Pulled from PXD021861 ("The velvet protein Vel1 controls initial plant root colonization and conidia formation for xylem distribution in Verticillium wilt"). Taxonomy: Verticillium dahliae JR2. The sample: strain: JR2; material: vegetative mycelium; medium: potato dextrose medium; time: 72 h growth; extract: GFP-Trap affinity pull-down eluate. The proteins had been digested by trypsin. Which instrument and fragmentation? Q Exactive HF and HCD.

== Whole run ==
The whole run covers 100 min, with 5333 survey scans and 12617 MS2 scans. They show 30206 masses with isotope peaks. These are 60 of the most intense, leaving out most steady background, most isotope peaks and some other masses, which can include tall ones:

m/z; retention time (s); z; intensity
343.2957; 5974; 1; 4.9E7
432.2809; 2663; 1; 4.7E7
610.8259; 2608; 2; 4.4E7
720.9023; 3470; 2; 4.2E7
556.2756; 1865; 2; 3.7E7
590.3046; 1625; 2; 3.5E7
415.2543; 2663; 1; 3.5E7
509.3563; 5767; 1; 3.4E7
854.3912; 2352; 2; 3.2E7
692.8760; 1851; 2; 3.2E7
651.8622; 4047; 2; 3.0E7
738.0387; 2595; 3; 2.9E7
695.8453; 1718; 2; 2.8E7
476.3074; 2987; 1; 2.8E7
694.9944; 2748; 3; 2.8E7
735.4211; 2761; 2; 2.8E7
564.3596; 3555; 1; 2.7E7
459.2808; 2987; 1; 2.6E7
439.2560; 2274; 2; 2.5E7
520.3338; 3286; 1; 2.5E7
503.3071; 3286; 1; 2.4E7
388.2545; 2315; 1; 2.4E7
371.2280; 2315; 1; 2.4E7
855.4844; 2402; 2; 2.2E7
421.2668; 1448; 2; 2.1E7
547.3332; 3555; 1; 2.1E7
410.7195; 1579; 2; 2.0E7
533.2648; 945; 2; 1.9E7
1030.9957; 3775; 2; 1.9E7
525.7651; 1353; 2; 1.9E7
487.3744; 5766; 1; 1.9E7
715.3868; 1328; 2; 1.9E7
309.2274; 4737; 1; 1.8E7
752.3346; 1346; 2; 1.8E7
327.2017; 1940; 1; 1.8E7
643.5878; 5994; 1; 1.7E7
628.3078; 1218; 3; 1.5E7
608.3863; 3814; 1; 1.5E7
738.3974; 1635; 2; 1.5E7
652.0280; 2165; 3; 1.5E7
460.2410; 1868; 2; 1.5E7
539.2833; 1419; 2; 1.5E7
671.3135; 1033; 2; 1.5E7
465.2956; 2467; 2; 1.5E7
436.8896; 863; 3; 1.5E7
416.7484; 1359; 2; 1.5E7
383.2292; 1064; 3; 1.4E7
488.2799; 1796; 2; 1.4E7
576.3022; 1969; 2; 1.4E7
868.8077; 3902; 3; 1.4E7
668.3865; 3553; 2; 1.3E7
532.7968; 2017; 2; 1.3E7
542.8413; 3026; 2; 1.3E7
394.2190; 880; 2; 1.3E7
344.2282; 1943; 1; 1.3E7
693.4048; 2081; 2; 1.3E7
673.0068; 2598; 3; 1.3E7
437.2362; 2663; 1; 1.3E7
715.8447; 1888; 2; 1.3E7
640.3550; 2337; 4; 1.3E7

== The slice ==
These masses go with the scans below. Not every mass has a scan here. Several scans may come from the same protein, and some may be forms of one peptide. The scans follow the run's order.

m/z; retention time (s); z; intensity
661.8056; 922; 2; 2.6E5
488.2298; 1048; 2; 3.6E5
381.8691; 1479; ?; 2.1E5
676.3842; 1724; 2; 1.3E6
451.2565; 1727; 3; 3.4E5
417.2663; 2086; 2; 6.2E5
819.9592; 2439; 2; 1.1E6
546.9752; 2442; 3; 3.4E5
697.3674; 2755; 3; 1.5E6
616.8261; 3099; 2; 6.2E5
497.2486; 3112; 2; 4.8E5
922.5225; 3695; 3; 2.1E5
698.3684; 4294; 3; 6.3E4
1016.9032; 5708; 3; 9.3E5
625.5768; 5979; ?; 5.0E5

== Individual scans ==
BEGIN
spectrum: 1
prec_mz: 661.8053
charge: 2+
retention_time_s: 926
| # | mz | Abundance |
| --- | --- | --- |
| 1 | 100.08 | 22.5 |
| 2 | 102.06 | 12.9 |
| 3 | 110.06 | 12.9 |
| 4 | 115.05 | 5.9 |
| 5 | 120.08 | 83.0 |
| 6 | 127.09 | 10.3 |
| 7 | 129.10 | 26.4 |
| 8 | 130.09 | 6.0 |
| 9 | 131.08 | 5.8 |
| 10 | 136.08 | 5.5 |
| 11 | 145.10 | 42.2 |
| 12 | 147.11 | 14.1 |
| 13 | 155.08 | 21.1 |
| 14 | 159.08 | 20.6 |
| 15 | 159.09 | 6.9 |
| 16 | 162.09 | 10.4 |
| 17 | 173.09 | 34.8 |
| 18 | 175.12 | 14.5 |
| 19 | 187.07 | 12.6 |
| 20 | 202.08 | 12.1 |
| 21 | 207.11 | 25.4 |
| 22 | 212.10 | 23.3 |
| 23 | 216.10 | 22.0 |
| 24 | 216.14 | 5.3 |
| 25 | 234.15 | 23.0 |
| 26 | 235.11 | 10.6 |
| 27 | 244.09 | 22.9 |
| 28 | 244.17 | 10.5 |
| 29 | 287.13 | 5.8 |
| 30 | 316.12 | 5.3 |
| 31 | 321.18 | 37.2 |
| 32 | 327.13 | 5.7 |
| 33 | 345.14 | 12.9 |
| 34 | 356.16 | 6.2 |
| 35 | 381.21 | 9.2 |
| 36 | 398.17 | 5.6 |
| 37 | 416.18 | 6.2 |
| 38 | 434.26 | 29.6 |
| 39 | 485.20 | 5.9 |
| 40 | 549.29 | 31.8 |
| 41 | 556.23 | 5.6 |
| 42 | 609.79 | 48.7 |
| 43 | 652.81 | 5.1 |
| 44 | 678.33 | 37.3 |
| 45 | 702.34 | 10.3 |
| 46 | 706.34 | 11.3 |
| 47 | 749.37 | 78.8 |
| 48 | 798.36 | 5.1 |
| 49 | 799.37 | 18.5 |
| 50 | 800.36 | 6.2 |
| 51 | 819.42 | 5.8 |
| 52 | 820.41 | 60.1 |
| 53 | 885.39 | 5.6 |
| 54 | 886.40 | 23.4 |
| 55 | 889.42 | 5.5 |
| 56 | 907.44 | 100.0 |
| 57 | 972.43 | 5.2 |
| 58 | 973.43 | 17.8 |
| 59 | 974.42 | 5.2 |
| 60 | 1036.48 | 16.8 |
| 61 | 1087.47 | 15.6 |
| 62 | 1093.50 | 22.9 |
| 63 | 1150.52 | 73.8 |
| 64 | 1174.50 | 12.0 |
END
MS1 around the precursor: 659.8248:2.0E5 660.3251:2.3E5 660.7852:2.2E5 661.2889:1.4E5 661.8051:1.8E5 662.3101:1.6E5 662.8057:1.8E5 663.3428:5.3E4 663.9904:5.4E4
Assigned peaks:
y1 +K 147.11
y2 +S 234.15
y3 +S 321.18
y4 +L 434.26
y5 +D 549.29
y6 +E 678.33
y7 +A 749.37
y8 +A 820.41
y9 +S 907.44
y10 +E 1036.48
y11 +G 1093.50
y12 +G 1150.52
b2 +AT 173.09
b4 +GG 287.13
b5 +E 416.18
y1-H2O 129.10
y1-NH3 130.09
y2-H2O 216.14
y9-H2O 889.42
b2-H2O 155.08
b3-H2O 212.10
b5-H2O 398.17
b6-H2O 485.20
a2 145.10
precursor-H2O²⁺ 652.81
GG internal 115.05
TG-CO internal 131.08
TG internal 159.08
GE internal 187.07
TGG internal 216.10
GGE internal 244.09
AED internal 316.12
TGGE internal 345.14
imm E 102.06
Peptide candidates: {"ATGGESAAEDLSSK": 0.99}

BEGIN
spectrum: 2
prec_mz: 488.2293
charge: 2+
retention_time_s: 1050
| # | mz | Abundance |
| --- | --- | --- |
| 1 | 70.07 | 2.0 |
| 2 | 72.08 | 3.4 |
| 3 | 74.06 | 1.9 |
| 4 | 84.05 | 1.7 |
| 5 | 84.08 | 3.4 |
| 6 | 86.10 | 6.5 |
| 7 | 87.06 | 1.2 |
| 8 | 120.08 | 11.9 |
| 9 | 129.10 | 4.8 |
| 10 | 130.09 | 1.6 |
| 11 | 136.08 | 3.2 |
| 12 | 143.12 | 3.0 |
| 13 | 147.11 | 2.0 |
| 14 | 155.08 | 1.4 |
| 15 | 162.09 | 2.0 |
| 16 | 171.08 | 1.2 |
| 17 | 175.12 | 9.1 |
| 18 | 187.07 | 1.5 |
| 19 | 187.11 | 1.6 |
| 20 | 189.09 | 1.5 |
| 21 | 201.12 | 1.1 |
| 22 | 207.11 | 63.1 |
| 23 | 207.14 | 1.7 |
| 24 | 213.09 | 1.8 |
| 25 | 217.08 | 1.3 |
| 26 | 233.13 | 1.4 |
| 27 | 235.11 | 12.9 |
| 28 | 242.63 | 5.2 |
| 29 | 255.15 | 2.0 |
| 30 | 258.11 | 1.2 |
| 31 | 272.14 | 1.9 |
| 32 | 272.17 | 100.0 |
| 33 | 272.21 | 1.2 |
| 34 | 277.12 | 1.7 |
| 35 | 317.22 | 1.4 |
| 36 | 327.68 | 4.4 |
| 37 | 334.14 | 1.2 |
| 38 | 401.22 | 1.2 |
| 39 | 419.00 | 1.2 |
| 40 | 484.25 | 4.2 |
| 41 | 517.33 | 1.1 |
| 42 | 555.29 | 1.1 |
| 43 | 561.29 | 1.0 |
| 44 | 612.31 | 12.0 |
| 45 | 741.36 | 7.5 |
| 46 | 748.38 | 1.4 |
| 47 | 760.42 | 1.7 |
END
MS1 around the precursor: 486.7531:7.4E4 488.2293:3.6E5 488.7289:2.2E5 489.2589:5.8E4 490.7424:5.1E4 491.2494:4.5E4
Assigned peaks:
y1 +R 175.12
y2 +P 272.17
y4 +PD 484.25
y4²⁺ 242.63
y5 +A 555.29
y6 +G 612.31
y7 +E 741.36
b2 +SF 235.11
y2-NH3 255.15
a2 207.11
EG internal 187.07
PD internal 213.09
EGA internal 258.11
FE internal 277.12
imm P 70.07
imm E-H2O 84.05
imm F 120.08
Peptide candidates: {"SFEGAPDPR": 0.99}

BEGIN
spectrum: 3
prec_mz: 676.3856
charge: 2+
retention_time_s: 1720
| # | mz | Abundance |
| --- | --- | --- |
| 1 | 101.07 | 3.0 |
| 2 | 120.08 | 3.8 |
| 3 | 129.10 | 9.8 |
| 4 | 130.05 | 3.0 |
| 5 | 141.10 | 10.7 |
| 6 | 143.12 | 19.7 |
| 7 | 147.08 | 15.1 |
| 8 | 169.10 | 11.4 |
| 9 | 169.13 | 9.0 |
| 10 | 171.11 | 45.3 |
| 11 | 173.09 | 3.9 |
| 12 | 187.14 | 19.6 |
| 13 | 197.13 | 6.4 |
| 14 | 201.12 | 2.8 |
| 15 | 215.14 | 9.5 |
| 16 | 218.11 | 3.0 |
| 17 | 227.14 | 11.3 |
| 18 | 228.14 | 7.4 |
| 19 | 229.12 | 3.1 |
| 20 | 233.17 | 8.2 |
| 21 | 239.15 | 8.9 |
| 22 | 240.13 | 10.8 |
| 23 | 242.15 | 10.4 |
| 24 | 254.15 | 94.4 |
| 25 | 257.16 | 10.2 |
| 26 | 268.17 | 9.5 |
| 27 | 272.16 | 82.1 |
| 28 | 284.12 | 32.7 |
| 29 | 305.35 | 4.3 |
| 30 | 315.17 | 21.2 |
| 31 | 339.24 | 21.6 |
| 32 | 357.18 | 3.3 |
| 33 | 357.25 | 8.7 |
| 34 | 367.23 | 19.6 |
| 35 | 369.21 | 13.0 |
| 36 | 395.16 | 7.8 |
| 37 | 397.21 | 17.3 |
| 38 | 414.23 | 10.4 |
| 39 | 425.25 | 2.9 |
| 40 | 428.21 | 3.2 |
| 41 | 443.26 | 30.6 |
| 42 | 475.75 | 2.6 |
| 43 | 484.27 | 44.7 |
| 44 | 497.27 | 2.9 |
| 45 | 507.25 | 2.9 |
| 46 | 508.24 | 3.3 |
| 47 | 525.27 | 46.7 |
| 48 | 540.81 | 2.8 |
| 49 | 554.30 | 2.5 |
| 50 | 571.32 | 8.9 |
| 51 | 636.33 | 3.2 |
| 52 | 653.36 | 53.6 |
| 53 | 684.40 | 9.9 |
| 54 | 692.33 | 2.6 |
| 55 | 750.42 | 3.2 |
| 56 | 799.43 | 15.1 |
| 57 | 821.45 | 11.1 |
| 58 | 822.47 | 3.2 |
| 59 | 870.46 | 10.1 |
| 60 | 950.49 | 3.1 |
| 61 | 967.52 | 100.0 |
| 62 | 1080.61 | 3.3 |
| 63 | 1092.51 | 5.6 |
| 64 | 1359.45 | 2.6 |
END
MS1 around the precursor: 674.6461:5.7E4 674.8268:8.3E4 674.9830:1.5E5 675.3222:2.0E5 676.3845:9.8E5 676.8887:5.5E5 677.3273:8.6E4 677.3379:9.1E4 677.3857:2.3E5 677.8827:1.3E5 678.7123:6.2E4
Assigned peaks:
y1 +Q 147.08
y2 +A 218.11
y3 +P 315.17
y4 +K 443.26
y5 +Q 571.32
y6 +L 684.40
y7 +D 799.43
y8 +A 870.46
y9 +P 967.52
y9²⁺ 484.27
y10 +L 1080.61
y10²⁺ 540.81
b2 +VA 171.11
b3 +T 272.16
y1-NH3 130.05
y4-H2O 425.25
y5-NH3 554.30
y9-NH3 950.49
y9-NH3²⁺ 475.75
b3-H2O 254.15
b4-H2O 367.23
a2 143.12
PA-CO internal 141.10
PA internal 169.10
AT internal 173.09
TL-CO internal 187.14
TL-H2O internal 197.13
DL-CO internal 201.12
TL internal 215.14
DL internal 229.12
LQ internal 242.15
QK internal 257.16
PAD internal 284.12
DLQ internal 357.18
LPAD internal 397.21
PADLQ internal 525.27
PADLQK internal 653.36
imm Q 101.07
Peptide candidates: {"VATLPADLQKPAQ": 0.99}

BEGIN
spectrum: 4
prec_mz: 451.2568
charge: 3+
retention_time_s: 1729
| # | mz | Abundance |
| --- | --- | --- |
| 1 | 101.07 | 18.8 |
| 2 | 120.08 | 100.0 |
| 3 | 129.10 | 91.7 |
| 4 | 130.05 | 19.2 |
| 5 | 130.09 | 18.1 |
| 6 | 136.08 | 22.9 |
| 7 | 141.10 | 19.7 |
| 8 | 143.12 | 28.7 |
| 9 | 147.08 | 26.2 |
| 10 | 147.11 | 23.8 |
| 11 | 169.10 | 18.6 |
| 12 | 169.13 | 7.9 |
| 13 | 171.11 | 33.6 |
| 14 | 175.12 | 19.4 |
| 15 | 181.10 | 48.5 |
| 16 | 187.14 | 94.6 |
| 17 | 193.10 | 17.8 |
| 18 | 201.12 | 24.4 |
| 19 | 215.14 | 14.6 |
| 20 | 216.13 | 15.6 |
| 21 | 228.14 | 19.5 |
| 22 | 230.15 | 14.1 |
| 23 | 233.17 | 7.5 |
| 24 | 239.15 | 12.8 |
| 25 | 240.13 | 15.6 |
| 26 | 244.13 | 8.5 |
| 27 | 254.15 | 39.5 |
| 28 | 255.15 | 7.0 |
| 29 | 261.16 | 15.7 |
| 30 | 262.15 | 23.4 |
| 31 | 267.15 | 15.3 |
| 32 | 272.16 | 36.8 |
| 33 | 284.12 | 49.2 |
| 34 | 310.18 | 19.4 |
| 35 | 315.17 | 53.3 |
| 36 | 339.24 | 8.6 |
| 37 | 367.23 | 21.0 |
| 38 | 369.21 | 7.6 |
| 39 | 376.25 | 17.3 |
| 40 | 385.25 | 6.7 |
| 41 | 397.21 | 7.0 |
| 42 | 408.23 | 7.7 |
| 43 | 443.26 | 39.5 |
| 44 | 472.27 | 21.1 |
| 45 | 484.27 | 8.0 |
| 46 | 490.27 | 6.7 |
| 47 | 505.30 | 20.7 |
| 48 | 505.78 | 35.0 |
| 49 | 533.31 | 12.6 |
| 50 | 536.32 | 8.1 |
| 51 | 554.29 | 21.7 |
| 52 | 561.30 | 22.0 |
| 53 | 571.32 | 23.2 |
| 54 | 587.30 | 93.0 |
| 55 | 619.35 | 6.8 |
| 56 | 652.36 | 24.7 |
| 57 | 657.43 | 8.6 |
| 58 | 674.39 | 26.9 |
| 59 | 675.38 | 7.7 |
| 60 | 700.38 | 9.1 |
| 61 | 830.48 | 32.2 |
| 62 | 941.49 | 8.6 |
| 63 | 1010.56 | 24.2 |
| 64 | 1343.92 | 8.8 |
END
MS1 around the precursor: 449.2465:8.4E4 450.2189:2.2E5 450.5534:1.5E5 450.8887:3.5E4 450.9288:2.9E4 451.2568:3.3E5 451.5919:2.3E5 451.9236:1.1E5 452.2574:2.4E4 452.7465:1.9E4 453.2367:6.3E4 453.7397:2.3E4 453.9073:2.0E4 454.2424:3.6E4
Same neutral mass as scan 3, at another charge and at about the same time. The peaks in common include scan 3's b2, b3, y1, y3, y4, y5 and y9²⁺.
Assigned peaks:
y1 +Q 147.08
y3 +PA 315.17
y4 +K 443.26
y5 +Q 571.32
y9²⁺ 484.27
b2 +VA 171.11
b3 +T 272.16
b4 +L 385.25
y1-NH3 130.05
y5-NH3 554.29
b3-H2O 254.15
b4-H2O 367.23
a2 143.12
PAD internal 284.12
LPAD internal 397.21
imm Q 101.07
Peptide candidates: {"VATLPADLQKPAQ": 0.99}

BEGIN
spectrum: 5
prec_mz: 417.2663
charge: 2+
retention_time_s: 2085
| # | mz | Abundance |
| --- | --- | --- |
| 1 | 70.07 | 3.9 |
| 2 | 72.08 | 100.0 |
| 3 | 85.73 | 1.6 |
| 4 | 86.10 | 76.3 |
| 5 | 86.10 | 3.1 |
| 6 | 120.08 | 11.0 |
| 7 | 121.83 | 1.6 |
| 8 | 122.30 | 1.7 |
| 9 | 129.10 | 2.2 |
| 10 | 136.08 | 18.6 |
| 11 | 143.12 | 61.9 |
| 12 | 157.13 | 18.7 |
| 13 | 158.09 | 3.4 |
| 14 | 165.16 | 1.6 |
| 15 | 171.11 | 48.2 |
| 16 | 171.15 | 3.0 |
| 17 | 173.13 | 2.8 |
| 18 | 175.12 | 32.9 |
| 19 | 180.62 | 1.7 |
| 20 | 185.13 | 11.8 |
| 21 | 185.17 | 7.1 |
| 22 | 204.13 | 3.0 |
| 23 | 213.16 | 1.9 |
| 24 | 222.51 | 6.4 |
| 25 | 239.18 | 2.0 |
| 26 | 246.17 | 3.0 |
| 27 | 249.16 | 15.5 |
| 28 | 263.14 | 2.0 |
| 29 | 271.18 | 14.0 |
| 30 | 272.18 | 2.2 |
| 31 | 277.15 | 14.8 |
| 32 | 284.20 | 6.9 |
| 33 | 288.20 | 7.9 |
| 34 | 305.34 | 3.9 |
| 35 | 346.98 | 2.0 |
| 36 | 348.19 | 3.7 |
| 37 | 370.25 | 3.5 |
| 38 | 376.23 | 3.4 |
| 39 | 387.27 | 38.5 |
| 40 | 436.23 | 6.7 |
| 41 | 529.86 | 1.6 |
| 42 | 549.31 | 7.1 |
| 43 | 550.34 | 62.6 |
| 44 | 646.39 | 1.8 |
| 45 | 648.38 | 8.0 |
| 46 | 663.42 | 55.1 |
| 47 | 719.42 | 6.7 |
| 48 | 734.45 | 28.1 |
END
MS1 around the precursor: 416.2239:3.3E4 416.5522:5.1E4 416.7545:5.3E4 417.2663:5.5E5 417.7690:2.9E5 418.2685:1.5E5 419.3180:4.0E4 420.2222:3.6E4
Assigned peaks:
y1 +R 175.12
y2 +L 288.20
y3 +V 387.27
y4 +Y 550.34
y5 +L 663.42
y6 +A 734.45
b2 +VA 171.11
b3 +L 284.20
y1-NH3 158.09
y2-NH3 271.18
y3-NH3 370.25
y5-NH3 646.39
a2 143.12
AL-CO internal 157.13
AL internal 185.13
VL-CO internal 185.17
VL internal 213.16
LY-CO internal 249.16
YV internal 263.14
LY internal 277.15
ALY internal 348.19
LYV internal 376.23
imm V 72.08
imm L/I 86.10
imm Y 136.08
Peptide candidates: {"VALYVLR": 0.99}

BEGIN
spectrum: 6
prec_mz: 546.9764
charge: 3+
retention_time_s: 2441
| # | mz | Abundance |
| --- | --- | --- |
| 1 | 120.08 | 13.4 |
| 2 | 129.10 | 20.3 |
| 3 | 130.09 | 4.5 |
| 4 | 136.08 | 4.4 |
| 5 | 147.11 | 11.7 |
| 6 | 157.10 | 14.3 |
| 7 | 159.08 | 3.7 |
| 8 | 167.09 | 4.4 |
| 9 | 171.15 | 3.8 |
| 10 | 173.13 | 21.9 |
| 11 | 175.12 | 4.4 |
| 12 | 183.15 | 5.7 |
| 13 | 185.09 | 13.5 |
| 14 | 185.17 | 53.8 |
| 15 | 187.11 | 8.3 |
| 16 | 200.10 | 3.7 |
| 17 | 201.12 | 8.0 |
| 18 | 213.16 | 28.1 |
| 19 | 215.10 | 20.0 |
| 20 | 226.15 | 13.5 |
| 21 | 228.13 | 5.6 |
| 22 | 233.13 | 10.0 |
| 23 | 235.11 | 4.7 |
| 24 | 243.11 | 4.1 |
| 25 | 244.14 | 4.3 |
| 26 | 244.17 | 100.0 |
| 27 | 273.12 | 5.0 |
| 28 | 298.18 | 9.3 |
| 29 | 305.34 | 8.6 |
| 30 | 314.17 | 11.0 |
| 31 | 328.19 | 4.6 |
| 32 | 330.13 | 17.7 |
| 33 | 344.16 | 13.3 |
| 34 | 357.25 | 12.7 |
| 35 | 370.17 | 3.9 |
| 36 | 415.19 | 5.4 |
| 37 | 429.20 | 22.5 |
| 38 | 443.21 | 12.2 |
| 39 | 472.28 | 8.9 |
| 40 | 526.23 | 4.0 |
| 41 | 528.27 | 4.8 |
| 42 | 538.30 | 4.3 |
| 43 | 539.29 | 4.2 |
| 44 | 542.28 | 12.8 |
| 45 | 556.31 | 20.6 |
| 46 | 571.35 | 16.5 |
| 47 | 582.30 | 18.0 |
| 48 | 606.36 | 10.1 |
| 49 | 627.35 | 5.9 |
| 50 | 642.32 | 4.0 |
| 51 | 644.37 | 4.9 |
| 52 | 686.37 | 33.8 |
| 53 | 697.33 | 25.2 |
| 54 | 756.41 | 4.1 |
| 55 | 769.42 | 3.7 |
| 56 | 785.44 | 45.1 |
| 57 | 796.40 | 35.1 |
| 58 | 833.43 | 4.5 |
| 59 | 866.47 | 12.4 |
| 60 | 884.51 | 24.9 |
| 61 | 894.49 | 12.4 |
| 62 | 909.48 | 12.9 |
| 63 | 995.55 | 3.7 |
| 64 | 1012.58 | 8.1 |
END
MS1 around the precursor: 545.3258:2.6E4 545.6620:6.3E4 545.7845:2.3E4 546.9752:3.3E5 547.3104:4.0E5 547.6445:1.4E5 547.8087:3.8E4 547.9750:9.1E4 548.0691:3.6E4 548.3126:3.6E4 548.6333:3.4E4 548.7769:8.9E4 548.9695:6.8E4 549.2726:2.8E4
Assigned peaks:
y1 +K 147.11
y2 +P 244.17
y3 +I 357.25
y4 +D 472.28
y5 +V 571.35
y6 +D 686.37
y7 +V 785.44
y8 +V 884.51
b2 +IV 213.16
b6 556.31
b7 +A 627.35
y1-H2O 129.10
y1-NH3 130.09
y2-H2O 226.15
y9-NH3 995.55
b6-H2O 538.30
a2 185.17
TG internal 159.08
VD-CO internal 187.11
AQ internal 200.10
VD internal 215.10
QV internal 228.13
GNA internal 243.11
TGN internal 273.12
VVD internal 314.17
VDI internal 328.19
DVD internal 330.13
ATGN internal 344.16
VDVD internal 429.20
DVDI internal 443.21
Peptide candidates: {"IVATGNAQVVDVDIPK": 0.99}

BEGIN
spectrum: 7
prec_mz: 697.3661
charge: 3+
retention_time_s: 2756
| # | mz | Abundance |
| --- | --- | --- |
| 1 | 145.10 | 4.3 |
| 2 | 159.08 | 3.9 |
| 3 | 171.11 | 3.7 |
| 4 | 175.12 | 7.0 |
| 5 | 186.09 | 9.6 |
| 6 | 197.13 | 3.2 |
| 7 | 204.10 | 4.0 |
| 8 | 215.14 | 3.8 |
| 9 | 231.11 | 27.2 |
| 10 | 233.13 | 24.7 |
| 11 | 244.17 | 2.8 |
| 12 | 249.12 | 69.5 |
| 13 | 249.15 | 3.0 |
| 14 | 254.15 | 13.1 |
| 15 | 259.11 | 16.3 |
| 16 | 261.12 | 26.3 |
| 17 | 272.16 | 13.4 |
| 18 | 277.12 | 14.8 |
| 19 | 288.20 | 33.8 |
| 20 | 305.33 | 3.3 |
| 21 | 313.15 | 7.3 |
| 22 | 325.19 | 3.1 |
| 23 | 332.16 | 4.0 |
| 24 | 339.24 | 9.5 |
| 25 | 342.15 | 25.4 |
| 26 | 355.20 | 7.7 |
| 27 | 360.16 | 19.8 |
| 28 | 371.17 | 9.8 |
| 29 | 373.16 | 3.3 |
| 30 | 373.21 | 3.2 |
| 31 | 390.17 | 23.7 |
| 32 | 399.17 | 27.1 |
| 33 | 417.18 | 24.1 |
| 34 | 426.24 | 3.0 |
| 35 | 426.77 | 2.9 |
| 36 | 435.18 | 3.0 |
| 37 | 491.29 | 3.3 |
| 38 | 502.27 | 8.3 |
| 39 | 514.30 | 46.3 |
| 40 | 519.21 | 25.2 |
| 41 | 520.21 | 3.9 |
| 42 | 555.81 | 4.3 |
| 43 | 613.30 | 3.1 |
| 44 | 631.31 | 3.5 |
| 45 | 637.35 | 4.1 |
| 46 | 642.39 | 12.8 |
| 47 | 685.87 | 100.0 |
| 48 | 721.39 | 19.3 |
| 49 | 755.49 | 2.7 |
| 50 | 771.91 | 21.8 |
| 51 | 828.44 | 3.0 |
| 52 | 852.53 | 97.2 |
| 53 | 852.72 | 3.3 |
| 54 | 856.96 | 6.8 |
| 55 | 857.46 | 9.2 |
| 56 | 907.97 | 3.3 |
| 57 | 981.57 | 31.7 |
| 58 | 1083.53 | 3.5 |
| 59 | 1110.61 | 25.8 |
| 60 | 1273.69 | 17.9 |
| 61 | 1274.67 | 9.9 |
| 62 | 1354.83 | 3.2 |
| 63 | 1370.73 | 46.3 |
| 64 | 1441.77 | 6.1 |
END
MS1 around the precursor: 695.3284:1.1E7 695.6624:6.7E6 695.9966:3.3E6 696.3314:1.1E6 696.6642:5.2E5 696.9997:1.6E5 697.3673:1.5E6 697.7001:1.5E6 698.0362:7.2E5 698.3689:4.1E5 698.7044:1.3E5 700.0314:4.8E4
Assigned peaks:
y1 +R 175.12
y2 +I 288.20
y4 +PE 514.30
y5 +K 642.39
y7 +PL 852.53
y7²⁺ 426.77
y8 +E 981.57
y8²⁺ 491.29
y9 +E 1110.61
y9²⁺ 555.81
y10 +Y 1273.69
y10²⁺ 637.35
y11 +P 1370.73
y11²⁺ 685.87
y12 +A 1441.77
y12²⁺ 721.39
y13²⁺ +T 771.91
y15²⁺ +GI 856.96
b2 +EF 277.12
b4 +TG 435.18
b2-H2O 259.11
b3-H2O 360.16
b4-H2O 417.18
b6-H2O 631.31
a2 249.12
TG internal 159.08
GI internal 171.11
IT-H2O internal 197.13
IT internal 215.14
PY-CO internal 233.13
TGI-H2O internal 254.15
PY internal 261.12
TGI internal 272.16
APY internal 332.16
PLK internal 339.24
KPE internal 355.20
TGIT internal 373.21
PYE internal 390.17
PYEE internal 519.21
y15²⁺+i 857.46
Peptide candidates: {"EFTGITAPYEEPLKPEIR": 0.99}

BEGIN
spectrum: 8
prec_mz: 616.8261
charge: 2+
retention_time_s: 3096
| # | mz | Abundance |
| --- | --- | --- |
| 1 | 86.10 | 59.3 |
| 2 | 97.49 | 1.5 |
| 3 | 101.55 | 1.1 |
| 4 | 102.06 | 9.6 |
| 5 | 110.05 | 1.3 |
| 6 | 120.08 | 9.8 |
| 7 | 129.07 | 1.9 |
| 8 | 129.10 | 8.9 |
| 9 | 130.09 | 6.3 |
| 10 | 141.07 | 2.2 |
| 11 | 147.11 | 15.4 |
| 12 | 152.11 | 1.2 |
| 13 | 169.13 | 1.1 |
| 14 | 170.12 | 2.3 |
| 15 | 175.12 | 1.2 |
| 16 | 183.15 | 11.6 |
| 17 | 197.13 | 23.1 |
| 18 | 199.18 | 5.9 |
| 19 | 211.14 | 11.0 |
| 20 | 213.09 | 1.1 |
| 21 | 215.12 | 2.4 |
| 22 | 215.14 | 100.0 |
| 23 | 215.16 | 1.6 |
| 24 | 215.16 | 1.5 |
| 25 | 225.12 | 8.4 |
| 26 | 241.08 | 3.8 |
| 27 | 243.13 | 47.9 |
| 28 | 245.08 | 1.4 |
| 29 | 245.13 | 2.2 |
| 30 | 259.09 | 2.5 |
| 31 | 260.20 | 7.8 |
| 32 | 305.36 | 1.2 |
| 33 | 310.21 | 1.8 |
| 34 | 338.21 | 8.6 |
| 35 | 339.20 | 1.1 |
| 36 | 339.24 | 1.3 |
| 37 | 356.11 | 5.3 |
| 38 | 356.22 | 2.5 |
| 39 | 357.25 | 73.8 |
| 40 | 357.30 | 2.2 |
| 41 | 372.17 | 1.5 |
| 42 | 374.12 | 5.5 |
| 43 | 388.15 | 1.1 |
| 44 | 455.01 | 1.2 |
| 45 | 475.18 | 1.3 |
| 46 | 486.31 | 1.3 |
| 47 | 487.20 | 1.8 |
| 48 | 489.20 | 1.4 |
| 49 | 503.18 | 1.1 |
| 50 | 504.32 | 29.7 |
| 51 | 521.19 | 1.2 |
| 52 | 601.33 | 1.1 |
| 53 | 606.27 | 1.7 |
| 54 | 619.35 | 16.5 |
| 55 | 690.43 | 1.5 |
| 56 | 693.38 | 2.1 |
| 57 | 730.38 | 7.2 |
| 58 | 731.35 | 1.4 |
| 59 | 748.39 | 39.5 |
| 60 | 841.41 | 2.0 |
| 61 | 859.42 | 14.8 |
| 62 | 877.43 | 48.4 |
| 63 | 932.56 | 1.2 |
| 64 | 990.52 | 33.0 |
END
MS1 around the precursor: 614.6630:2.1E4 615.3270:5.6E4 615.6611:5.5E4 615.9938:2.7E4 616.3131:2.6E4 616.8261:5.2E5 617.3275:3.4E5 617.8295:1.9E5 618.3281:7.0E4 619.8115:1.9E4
Assigned peaks:
y1 +K 147.11
y2 +L 260.20
y3 +P 357.25
y4 +F 504.32
y5 +D 619.35
y6 +E 748.39
y7 +E 877.43
y8 +L 990.52
b2 +EL 243.13
b3 +L 356.22
y1-H2O 129.10
y1-NH3 130.09
y3-H2O 339.24
y4-H2O 486.31
y5-H2O 601.33
y6-H2O 730.38
y7-H2O 859.42
b2-H2O 225.12
b3-H2O 338.21
a1 102.06
a2 215.14
PL-CO internal 183.15
PL internal 211.14
EE-H2O internal 241.08
ED internal 245.08
FP internal 245.13
EE internal 259.09
EED-H2O internal 356.11
LEE internal 372.17
EED internal 374.12
LEED internal 487.20
EEDF internal 521.19
imm L/I 86.10
imm F 120.08
Peptide candidates: {"ELLEEDFPLK": 0.99}

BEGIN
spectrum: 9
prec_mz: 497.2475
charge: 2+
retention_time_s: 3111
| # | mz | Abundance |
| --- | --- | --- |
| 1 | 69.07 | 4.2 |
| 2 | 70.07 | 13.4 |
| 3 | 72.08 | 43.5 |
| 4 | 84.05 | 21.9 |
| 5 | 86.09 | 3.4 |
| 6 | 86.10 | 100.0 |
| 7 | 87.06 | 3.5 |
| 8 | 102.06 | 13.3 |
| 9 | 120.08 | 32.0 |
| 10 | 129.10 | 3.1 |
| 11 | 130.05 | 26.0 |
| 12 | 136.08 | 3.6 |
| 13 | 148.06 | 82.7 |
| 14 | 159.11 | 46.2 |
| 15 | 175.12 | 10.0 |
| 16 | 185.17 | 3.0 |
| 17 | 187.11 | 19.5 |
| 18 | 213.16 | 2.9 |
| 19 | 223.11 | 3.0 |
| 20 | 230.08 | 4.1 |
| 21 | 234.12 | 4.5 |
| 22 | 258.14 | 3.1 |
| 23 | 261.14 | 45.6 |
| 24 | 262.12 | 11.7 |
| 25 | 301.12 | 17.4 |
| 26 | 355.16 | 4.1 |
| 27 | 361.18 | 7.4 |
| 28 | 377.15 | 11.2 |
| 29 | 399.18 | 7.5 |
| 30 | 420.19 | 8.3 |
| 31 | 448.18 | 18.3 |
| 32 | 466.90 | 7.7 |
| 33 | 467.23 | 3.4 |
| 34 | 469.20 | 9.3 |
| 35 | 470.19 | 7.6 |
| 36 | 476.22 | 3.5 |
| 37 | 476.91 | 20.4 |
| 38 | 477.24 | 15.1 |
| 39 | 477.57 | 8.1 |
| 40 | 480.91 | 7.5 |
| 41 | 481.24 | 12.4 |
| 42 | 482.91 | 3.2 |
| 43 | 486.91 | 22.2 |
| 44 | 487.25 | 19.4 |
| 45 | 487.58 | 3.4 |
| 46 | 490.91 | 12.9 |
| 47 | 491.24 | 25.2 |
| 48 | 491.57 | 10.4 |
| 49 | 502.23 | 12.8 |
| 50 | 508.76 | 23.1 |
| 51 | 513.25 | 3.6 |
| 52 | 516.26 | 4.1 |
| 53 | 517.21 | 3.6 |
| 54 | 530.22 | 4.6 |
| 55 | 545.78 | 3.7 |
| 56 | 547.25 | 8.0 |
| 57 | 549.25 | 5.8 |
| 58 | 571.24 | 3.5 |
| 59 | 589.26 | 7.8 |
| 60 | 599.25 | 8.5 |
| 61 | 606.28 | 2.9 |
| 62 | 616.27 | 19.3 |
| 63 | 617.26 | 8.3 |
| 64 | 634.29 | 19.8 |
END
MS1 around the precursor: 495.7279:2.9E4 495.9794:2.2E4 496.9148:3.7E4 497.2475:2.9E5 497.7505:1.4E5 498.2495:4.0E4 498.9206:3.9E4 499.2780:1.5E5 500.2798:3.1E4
Assigned peaks:
y1 +E 148.06
y2 +I 261.14
b2 +SV 187.11
b3 +A 258.14
b6 +DNF 634.29
y1-H2O 130.05
b4-H2O 355.16
b5-H2O 469.20
b5-NH3 470.19
b6-H2O 616.27
b6-NH3 617.26
a2 159.11
VI-CO internal 185.17
VI internal 213.16
DN internal 230.08
NF-CO internal 234.12
NF internal 262.12
ADN internal 301.12
NFV internal 361.18
DNF internal 377.15
ADNF internal 448.18
DNFV internal 476.22
imm V 72.08
imm E-H2O 84.05
imm L/I 86.10
imm N 87.06
imm E 102.06
imm F 120.08
Peptide candidates: {"SVADNFVIE": 0.98}

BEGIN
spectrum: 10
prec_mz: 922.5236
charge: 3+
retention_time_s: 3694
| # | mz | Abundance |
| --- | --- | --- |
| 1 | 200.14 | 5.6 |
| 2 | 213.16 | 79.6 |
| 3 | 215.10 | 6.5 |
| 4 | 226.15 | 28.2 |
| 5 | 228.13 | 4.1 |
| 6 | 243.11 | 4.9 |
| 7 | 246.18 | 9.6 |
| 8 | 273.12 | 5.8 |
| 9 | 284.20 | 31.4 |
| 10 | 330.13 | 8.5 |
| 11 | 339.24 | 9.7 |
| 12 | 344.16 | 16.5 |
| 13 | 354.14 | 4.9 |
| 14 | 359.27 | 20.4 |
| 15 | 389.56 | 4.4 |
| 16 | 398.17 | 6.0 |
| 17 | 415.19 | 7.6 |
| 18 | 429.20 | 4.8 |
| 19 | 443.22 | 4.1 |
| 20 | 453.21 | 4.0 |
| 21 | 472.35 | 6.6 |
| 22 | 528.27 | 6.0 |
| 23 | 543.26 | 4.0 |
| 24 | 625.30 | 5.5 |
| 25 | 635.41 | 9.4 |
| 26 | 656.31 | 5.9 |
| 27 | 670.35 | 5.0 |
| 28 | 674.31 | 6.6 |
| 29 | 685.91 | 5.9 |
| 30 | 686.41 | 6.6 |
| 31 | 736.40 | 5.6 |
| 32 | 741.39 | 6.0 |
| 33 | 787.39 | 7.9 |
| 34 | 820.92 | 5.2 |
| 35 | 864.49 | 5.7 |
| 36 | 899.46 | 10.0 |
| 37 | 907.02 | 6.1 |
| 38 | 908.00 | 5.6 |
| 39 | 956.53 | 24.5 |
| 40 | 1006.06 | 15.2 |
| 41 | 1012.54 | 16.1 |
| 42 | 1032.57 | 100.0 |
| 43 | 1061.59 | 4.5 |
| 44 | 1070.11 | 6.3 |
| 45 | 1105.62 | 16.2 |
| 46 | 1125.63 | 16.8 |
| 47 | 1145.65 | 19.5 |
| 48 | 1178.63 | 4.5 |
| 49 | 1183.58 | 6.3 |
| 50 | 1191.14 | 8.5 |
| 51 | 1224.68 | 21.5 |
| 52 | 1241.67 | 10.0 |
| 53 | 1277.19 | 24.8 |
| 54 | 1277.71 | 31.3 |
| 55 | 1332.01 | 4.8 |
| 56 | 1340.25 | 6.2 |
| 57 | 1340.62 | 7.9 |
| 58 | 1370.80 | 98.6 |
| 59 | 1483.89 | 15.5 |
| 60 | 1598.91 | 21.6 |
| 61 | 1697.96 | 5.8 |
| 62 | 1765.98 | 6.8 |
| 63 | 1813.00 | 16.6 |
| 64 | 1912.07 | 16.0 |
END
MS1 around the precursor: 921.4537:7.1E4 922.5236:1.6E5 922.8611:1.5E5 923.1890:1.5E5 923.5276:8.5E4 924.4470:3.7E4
Compared with scan 6, this peptide measures about 1126.64 Da heavier. Recurring here: scan 6's b2. Moved by the same mass: that scan's y2 to 1370.80 (y12 here), y3 to 1483.89 (y13 here), y4 to 1598.91 (y14 here), y5 to 1697.96 (y15 here), y6 to 1813.00 (y16 here).
Assigned peaks:
y2 +VK 246.18
y3 +L 359.27
y4 +I 472.35
y5 +Y 635.41
y7 +ND 864.49
y9 +PA 1032.57
y10 +L 1145.65
y12 +PK 1370.80
y12²⁺ 685.91
y13 +I 1483.89
y14 +D 1598.91
y15 +V 1697.96
y16 +D 1813.00
y16²⁺ 907.02
y17 +V 1912.07
y17²⁺ 956.53
y18²⁺ +V 1006.06
y19²⁺ +Q 1070.11
y20²⁺ +A 1105.62
y22²⁺ +GN 1191.14
y23²⁺ +T 1241.67
y24²⁺ +A 1277.19
b2 +IV 213.16
b3 +A 284.20
y19-NH3²⁺ 1061.59
QV-CO internal 200.14
VD internal 215.10
PK internal 226.15
QV internal 228.13
GNA internal 243.11
TGN internal 273.12
DVD internal 330.13
IPK internal 339.24
ATGN internal 344.16
PAND internal 398.17
VDVD internal 429.20
PANDYI internal 674.31
Peptide candidates: {"IVATGNAQVVDVDIPKLPANDYILVK": 0.99}

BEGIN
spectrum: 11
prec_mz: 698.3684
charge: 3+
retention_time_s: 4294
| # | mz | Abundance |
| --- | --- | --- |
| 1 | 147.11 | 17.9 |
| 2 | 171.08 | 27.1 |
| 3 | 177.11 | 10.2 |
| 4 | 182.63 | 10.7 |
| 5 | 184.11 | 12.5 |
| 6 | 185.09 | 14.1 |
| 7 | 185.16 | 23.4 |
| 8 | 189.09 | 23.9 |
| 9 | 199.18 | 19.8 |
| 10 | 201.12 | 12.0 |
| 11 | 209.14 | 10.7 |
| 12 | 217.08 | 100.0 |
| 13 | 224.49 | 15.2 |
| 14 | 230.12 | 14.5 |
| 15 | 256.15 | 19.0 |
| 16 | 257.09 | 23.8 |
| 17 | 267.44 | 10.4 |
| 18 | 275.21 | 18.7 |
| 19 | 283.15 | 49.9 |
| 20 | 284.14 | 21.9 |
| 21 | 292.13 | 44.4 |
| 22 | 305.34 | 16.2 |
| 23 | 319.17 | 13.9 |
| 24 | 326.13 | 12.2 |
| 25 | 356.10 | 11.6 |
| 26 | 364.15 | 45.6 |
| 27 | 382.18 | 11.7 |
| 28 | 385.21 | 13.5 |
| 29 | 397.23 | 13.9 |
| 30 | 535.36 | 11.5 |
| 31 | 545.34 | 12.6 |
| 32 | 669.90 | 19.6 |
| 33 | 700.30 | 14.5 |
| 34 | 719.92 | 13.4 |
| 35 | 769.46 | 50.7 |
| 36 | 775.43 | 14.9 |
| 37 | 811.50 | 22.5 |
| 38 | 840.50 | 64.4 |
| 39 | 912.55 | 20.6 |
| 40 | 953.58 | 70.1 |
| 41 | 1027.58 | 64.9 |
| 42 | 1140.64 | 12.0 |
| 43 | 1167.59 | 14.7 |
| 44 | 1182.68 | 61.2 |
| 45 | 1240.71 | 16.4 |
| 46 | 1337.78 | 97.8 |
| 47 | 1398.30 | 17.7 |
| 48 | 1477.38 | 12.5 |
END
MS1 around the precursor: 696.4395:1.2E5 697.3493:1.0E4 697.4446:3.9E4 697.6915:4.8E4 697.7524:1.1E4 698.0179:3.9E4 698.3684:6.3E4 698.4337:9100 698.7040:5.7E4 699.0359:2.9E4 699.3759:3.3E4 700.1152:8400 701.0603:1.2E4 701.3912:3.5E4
Assigned peaks:
y1 +K 147.11
y2 +K 275.21
y4 +FL 535.36
y6 +SF 769.46
y7 +A 840.50
y8 +I 953.58
y11 +STV 1240.71
y12 +P 1337.78
y13²⁺ +T 719.92
b2 +TD 217.08
b3 +F 364.15
y14-NH3²⁺ 775.43
a2 189.09
PS internal 185.09
TV internal 201.12
QT internal 230.12
YQ internal 292.13
SFF internal 382.18
PSTV internal 385.21
Peptide candidates: {"TDFYQTPSTVIASFFLKK": 0.99}

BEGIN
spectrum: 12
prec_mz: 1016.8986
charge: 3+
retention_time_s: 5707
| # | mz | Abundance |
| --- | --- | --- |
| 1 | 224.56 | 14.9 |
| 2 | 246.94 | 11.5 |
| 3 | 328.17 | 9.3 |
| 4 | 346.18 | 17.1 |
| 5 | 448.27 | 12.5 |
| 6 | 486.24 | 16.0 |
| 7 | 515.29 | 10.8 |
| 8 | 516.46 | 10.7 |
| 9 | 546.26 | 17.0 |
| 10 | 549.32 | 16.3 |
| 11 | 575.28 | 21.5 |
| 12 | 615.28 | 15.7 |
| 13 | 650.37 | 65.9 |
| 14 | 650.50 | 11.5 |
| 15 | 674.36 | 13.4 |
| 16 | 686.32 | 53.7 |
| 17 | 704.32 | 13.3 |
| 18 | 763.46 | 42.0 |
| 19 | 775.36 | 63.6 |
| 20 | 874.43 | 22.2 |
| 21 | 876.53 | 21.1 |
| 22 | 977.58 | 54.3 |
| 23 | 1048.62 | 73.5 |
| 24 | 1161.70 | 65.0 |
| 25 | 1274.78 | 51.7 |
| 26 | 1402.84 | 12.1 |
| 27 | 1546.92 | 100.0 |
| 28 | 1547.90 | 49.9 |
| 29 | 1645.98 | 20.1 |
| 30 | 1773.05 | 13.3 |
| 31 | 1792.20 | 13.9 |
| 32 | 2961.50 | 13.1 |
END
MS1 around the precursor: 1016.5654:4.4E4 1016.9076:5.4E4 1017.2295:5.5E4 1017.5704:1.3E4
Assigned peaks: no assignments
Peptide candidates: no peptide assigned

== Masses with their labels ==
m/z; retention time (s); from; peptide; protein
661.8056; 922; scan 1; ATGGESAAEDLSSK; Coatomer subunit beta (A0AA45ALH8)
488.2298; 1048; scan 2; SFEGAPDPR; Uncharacterized protein (A0A444S581)
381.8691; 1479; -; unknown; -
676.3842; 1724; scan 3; VATLPADLQKPAQ; Saccharopine dehydrogenase [NAD(+), L-lysine-forming] (A0AA44WRS4)
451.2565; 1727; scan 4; VATLPADLQKPAQ; Saccharopine dehydrogenase [NAD(+), L-lysine-forming] (A0AA44WRS4)
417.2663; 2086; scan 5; VALYVLR; Homoserine kinase (A0AA45ANH0)
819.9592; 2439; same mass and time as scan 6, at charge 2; IVATGNAQVVDVDIPK; Enoyl reductase (ER) domain-containing protein (A0A2J8CT75)
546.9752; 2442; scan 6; IVATGNAQVVDVDIPK; Enoyl reductase (ER) domain-containing protein (A0A2J8CT75)
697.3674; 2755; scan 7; EFTGITAPYEEPLKPEIR; Adenylyl-sulfate kinase (A0A2J8BWN4)
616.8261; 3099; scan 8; ELLEEDFPLK; Saccharopine dehydrogenase [NAD(+), L-lysine-forming] (A0AA44WRS4)
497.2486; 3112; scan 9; SVADNFVIE; Coatomer subunit delta (A0A2J8EXR8)
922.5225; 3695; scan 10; IVATGNAQVVDVDIPKLPANDYILVK; Enoyl reductase (ER) domain-containing protein (A0A2J8CT75)
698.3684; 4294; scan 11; TDFYQTPSTVIASFFLKK; CORD and CS domain-containing protein (A0AA44WHY8)
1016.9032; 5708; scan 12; unknown; -
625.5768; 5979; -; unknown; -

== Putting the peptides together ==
- Scans 3, 4 and 8: 2 peptides of Saccharopine dehydrogenase [NAD(+), L-lysine-forming] (BJF96_g688, A0AA44WRS4). These scans cover residues 102-111 and 390-402 of its 402 residues.
- Scans 6 and 10: 2 peptides of Enoyl reductase (ER) domain-containing protein (BJF96_g8465, A0A2J8CT75). These scans cover residues 9-34 of its 353 residues.